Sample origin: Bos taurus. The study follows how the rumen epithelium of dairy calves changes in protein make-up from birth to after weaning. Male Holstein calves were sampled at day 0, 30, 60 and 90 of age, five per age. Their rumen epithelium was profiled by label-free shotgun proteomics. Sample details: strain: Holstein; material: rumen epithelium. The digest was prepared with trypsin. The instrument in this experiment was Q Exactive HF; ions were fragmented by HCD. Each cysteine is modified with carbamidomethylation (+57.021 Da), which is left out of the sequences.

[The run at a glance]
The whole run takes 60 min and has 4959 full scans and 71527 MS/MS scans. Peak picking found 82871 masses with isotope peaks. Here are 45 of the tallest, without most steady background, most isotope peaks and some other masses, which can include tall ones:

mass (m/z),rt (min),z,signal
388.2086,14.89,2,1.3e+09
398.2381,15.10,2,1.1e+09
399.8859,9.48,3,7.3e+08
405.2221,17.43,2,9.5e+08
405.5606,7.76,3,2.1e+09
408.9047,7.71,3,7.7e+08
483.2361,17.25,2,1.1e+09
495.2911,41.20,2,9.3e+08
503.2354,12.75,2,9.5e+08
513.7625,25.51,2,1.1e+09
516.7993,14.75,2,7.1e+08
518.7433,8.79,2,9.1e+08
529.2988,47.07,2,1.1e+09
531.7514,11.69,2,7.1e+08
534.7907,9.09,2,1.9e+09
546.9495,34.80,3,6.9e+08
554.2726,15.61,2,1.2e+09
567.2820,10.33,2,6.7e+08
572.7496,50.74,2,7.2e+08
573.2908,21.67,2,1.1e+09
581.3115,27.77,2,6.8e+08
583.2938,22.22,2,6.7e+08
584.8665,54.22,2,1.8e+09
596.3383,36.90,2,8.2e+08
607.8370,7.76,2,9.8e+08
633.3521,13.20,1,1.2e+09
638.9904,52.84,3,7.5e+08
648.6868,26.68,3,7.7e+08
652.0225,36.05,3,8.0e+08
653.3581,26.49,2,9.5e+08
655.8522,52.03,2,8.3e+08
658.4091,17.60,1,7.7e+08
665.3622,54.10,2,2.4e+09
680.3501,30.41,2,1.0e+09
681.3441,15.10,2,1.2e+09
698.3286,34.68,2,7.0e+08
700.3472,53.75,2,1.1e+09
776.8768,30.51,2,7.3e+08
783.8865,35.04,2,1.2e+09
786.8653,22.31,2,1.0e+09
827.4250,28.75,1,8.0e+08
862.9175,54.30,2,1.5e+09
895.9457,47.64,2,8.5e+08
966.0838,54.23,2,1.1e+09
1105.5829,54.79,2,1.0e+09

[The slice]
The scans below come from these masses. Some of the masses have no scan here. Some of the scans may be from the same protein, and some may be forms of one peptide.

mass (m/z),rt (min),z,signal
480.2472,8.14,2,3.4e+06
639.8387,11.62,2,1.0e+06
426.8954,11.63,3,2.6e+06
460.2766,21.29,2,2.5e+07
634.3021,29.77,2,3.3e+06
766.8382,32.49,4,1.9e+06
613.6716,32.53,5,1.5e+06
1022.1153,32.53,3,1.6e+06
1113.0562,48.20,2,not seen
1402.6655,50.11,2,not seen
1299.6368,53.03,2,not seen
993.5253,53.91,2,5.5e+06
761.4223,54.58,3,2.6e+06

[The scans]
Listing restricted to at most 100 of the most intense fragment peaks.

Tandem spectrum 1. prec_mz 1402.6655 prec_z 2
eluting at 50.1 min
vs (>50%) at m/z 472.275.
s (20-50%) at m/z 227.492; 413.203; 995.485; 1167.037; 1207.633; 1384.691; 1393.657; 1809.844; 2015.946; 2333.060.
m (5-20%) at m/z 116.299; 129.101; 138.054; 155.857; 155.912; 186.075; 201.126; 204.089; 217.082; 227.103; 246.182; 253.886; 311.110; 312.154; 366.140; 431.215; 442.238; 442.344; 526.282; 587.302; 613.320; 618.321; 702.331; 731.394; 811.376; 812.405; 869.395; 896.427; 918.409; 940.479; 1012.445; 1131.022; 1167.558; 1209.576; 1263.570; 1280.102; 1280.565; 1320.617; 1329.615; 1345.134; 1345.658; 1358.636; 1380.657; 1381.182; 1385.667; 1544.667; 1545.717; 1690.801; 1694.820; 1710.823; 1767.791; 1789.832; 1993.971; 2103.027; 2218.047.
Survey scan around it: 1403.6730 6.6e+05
Matches: not identified

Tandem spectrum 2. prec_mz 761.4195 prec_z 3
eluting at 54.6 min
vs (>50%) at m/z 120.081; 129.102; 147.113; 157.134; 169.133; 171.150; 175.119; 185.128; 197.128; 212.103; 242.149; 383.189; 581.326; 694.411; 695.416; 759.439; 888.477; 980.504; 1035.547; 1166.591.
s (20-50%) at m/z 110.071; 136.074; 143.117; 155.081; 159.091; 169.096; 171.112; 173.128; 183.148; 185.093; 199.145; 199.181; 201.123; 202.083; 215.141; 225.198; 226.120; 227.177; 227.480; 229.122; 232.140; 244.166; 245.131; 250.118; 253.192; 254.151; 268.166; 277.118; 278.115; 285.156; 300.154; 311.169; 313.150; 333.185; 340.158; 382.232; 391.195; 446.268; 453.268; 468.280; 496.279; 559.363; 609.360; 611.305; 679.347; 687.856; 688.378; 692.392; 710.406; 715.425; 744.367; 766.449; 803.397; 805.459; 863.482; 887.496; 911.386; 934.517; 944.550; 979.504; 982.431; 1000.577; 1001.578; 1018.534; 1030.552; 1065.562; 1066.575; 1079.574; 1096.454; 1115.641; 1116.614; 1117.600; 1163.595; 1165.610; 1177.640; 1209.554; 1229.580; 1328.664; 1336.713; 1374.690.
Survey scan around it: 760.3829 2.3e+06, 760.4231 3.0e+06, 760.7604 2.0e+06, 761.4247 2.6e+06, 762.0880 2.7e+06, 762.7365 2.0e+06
Matches:
* VVPVADIITPNQFEAELLTGR 99%
From: Pyridoxal kinase (PDXK, Q0II59)
Fragment annotation: [(175.119, "y1"), (232.140, "y2"), (333.185, "y3"), (446.268, "y4"), (559.363, "y5"), (759.439, "y7"), (888.477, "y8"), (1035.547, "y9"), (1163.595, "y10"), (1374.690, "y12"), (687.856, "y12^2"), (199.145, "b2"), (581.326, "b6"), (694.411, "b7"), (1018.534, "y9-NH3"), (679.347, "y12-NH3^2"), (171.150, "a2"), (268.166, "int(PVA)"), (300.154, "int(ADI)"), (313.150, "int(TPN)"), (340.158, "int(PNQ)"), (383.189, "int(PVAD)"), (496.279, "int(PVADI)"), (609.360, "int(PVADII)"), (120.081, "imm(F)")]

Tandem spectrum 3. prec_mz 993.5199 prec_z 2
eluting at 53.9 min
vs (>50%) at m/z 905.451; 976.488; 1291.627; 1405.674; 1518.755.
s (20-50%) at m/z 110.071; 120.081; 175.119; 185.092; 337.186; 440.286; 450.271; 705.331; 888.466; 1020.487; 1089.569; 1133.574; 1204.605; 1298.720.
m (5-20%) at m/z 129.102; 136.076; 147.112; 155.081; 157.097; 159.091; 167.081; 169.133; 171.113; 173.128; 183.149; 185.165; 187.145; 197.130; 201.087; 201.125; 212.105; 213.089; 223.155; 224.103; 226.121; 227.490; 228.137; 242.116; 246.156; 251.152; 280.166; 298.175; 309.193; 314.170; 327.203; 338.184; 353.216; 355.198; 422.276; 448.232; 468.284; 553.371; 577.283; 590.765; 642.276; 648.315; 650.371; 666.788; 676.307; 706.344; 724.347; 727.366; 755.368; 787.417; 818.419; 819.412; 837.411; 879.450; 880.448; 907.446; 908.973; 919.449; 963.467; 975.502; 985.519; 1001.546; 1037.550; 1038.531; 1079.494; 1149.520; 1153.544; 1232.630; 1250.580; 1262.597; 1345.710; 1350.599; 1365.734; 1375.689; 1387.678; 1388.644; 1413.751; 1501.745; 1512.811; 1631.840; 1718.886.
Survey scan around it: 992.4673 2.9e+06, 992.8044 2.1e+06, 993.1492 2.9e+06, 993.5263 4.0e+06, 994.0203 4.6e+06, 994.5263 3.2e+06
Matches:
* IGPSILNSDLASLGAECLR 99%
From: Ribulose-phosphate 3-epimerase (RPE, A0AAA9RRX3)
Fragment annotation: [(175.119, "y1"), (448.232, "y3"), (577.283, "y4"), (648.315, "y5"), (705.331, "y6"), (818.419, "y7"), (905.451, "y8"), (976.488, "y9"), (1089.569, "y10"), (1204.605, "y11"), (1291.627, "y12"), (1405.674, "y13"), (1518.755, "y14"), (1631.840, "y15"), (1718.886, "y16"), (171.113, "b2"), (355.198, "b4"), (468.284, "b5"), (1387.678, "y13-H2O"), (1388.644, "y13-NH3"), (1501.745, "y14-NH3"), (337.186, "b4-H2O"), (450.271, "b5-H2O"), (879.450, "b9-H2O"), (880.448, "b9-NH3"), (327.203, "a4"), (440.286, "a5"), (155.081, "int(GP)"), (157.097, "int(PS-CO)"), (167.081, "int(PS-H2O)"), (173.128, "int(SI-CO)"), (185.092, "int(PS)"), (201.087, "int(AE)"), (201.125, "int(SI)"), (224.103, "int(GPS-H2O)"), (228.137, "int(LN)"), (242.116, "int(GPS)"), (280.166, "int(PSI-H2O)"), (298.175, "int(PSI)")]
Probably co-isolated: SYYEVLVLGGGSGGISMAAR/2 at m/z 994.00, with y2 246.156, b5 642.276, y11 963.467, y12 1020.487, y13 1133.574

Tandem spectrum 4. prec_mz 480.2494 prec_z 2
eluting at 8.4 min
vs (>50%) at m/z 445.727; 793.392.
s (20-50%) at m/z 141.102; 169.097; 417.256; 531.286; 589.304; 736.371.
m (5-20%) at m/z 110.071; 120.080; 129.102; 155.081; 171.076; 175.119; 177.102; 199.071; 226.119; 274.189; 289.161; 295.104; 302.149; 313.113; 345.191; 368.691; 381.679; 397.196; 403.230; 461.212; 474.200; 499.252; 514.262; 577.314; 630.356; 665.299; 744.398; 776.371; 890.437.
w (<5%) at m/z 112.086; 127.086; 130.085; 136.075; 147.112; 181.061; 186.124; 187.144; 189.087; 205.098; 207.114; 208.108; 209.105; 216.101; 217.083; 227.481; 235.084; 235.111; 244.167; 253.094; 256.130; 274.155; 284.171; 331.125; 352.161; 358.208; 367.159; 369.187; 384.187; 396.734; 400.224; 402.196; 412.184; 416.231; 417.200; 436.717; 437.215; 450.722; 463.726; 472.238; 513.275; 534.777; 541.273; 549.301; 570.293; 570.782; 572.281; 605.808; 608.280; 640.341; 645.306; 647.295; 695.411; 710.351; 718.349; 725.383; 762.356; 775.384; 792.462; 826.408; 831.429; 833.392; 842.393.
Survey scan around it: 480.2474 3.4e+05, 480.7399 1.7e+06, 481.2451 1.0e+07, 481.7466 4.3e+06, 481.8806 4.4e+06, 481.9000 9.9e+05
Matches:
* QELQAAGSR 35%
* none of these 65%
From: KN motif and ankyrin repeat domains 1 (KANK1, F1N1B8), if the peptide is right
Fragment annotation: [(175.119, "y1"), (589.304, "y6"), (831.429, "y8"), (499.252, "b4"), (570.293, "b5"), (302.149, "y3-NH3"), (572.281, "y6-NH3"), (112.086, "imm(R-NH3)")]
Probably co-isolated: APGFGDNRK/2 at m/z 481.25, with y1 147.112, b2 169.097, b3 226.119, y3 417.256, y6 736.371, y7 793.392

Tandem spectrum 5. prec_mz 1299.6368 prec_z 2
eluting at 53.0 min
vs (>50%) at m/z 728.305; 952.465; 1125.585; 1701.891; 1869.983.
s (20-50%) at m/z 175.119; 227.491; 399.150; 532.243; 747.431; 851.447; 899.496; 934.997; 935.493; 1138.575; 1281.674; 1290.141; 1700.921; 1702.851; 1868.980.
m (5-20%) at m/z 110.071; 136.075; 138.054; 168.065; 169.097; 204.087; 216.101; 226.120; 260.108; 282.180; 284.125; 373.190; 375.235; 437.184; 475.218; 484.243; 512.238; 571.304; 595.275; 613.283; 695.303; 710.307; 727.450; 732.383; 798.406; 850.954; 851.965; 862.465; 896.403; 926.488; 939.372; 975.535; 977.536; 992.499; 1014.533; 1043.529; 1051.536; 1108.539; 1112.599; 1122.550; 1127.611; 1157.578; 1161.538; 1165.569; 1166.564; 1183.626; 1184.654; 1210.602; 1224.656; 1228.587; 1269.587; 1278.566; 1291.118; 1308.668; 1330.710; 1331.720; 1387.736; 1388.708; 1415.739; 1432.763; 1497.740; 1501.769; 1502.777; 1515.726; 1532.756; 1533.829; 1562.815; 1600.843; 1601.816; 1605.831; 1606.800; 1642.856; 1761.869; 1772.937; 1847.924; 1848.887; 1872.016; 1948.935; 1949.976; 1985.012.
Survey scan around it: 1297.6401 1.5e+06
Matches: none found

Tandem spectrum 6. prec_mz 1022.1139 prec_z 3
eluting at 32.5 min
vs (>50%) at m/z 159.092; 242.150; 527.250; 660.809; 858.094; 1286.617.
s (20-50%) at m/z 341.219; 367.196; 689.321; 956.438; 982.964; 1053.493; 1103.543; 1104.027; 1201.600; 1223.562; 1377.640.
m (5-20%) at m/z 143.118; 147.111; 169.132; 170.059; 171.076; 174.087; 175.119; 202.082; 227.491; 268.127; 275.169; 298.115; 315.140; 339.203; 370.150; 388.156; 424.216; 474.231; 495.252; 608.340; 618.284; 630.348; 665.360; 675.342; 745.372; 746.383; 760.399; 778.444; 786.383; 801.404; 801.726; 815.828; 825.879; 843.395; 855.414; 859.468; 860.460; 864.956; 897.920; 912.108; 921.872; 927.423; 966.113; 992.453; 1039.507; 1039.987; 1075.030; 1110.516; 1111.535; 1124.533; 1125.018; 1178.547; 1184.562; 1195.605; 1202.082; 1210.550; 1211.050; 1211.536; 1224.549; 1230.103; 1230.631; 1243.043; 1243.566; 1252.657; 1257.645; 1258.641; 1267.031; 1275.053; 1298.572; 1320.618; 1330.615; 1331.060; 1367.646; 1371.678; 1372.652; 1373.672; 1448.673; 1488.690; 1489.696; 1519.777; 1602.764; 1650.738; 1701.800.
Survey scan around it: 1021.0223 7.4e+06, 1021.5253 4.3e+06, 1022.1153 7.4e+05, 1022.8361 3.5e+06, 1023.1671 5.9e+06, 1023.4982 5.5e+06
Matches:
* NSWQEGDTYTCVVM[Oxidation]HEALHNHYTQK 90%
From: Ig-like domain-containing protein (A0A3Q1M3L6)
Fragment annotation: [(147.111, "y1"), (275.169, "y2"), (927.423, "y7"), (1111.535, "y9"), (1377.640, "y11"), (689.321, "y11^2"), (992.453, "y16^2"), (1124.533, "y18^2"), (1210.550, "y20^2"), (1275.053, "y21^2"), (202.082, "b2"), (388.156, "b3"), (1223.562, "y10-NH3"), (370.150, "b3-H2O"), (174.087, "a2"), (159.092, "imm(W)"), (1211.050, "y20^2 13C")]

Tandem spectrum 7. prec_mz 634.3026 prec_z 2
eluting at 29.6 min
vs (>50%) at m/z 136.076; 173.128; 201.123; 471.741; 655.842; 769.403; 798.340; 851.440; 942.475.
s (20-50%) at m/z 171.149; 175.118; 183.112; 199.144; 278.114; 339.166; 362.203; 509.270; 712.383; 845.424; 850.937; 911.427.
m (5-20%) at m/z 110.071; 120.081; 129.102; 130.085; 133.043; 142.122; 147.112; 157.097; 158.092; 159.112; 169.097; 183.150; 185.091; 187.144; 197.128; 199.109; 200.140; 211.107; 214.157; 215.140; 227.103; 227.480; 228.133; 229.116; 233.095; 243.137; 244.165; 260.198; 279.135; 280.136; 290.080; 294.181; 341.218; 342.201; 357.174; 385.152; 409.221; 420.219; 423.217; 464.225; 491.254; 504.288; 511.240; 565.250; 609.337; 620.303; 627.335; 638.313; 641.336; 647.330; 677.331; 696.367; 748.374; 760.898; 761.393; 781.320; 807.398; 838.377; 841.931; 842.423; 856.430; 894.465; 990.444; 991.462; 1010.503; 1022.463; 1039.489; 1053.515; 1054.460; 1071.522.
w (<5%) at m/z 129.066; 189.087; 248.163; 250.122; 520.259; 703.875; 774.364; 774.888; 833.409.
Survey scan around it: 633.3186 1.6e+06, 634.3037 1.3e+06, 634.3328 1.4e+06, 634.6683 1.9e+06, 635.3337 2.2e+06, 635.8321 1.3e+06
Matches:
* LENYIQDNMK 90%
From: Angiopoietin-2 (ANGPT2, O77802)
Fragment annotation: [(147.112, "y1"), (748.374, "y6"), (911.427, "y7"), (243.137, "b2"), (357.174, "b3"), (761.393, "b6"), (990.444, "b8"), (129.102, "y1-H2O"), (130.085, "y1-NH3"), (339.166, "b3-H2O"), (215.140, "a2"), (136.076, "imm(Y)")]

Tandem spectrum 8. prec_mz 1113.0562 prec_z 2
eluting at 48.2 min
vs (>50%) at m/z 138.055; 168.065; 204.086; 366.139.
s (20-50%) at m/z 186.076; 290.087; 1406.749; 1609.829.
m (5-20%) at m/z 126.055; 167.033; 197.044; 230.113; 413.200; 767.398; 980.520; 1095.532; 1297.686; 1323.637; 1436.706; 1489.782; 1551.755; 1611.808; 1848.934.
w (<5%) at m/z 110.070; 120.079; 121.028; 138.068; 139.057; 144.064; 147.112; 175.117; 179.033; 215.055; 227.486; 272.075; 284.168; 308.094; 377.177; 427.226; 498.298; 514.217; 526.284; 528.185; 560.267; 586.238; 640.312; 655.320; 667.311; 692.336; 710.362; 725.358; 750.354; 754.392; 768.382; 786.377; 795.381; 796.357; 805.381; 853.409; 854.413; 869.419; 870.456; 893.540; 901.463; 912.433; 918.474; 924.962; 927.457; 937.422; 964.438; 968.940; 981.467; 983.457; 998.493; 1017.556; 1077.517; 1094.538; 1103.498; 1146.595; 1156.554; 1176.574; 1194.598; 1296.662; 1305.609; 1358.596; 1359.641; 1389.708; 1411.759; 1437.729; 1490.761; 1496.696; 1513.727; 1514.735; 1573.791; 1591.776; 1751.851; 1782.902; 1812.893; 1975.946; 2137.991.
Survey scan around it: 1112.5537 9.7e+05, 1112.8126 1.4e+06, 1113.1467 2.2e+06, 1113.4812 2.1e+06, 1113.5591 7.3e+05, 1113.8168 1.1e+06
Matches:
* TQFPSLDIEVDGGVGPDTIHK 90%
From: Ribulose-phosphate 3-epimerase (RPE, A0AAA9RRX3)
Fragment annotation: [(147.112, "y1"), (284.168, "y2"), (498.298, "y4"), (767.398, "y7"), (980.520, "y10"), (1095.532, "y11"), (1194.598, "y12"), (1323.637, "y13"), (1436.706, "y14"), (1551.755, "y15"), (1751.851, "y17"), (1848.934, "y18"), (924.962, "y18^2"), (998.493, "y19^2"), (230.113, "b2"), (377.177, "b3"), (1359.641, "b13"), (1077.517, "y11-H2O"), (1176.574, "y12-H2O"), (1305.609, "y13-H2O"), (710.362, "y14-NH3^2"), (110.070, "imm(H)"), (120.079, "imm(F)")]

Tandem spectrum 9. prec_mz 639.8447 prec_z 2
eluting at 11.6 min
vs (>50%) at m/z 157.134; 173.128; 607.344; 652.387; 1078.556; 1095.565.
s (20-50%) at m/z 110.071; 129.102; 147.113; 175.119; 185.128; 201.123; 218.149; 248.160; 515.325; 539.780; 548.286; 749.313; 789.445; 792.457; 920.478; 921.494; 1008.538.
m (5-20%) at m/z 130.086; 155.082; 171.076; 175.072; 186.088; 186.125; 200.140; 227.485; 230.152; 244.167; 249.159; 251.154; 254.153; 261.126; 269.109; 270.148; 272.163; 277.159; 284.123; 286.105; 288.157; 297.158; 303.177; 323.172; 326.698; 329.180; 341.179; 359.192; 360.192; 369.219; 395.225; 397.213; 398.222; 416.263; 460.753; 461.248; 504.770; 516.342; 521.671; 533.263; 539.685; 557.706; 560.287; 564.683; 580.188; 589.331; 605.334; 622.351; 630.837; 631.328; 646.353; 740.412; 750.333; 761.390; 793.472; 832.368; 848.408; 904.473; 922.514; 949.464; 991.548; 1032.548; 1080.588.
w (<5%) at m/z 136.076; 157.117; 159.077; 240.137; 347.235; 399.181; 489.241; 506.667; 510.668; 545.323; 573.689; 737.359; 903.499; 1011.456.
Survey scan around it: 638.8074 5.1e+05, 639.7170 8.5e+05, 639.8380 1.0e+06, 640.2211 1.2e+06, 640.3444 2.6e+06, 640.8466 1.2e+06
Matches:
* TVSAMHHVLQR 90%
From: Pyridoxal kinase (PDXK, Q0II59)
Fragment annotation: [(175.119, "y1"), (303.177, "y2"), (416.263, "y3"), (515.325, "y4"), (652.387, "y5"), (326.698, "y5^2"), (789.445, "y6"), (395.225, "y6^2"), (920.478, "y7"), (460.753, "y7^2"), (1078.556, "y9"), (539.780, "y9^2"), (201.123, "b2"), (288.157, "b3"), (359.192, "b4"), (270.148, "b3-H2O"), (341.179, "b4-H2O"), (173.128, "a2"), (630.837, "p-H2O^2"), (631.328, "p-NH3^2"), (110.071, "imm(H)")]

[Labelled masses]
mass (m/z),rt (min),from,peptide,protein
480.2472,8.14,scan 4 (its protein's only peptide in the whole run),QELQAAGSR (only a guess),"KANK1, if the peptide is right (rests on one peptide)"
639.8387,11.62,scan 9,TVSAMHHVLQR,PDXK
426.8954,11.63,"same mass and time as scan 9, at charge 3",TVSAMHHVLQR,PDXK
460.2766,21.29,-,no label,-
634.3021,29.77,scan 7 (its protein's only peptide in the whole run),LENYIQDNMK,ANGPT2 (rests on one peptide)
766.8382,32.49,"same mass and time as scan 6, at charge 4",NSWQEGDTYTCVVM[Oxidation]HEALHNHYTQK,Ig-like domain-containing protein (A0A3Q1M3L6)
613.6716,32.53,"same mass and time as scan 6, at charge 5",NSWQEGDTYTCVVM[Oxidation]HEALHNHYTQK,Ig-like domain-containing protein (A0A3Q1M3L6)
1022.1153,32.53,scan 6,NSWQEGDTYTCVVM[Oxidation]HEALHNHYTQK,Ig-like domain-containing protein (A0A3Q1M3L6)
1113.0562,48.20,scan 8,TQFPSLDIEVDGGVGPDTIHK,RPE
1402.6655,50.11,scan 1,no label,-
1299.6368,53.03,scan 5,no label,-
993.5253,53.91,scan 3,IGPSILNSDLASLGAECLR,RPE
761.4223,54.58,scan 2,VVPVADIITPNQFEAELLTGR,PDXK

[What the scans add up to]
- Scans 2 and 9: 2 peptides of Pyridoxal kinase (PDXK, Q0II59). These scans cover residues 140-160 and 259-269 of its 312 residues.
- Scans 3 and 8: 2 peptides of Ribulose-phosphate 3-epimerase (RPE, A0AAA9RRX3). These scans cover residues 7-25 and 200-220 of its 263 residues.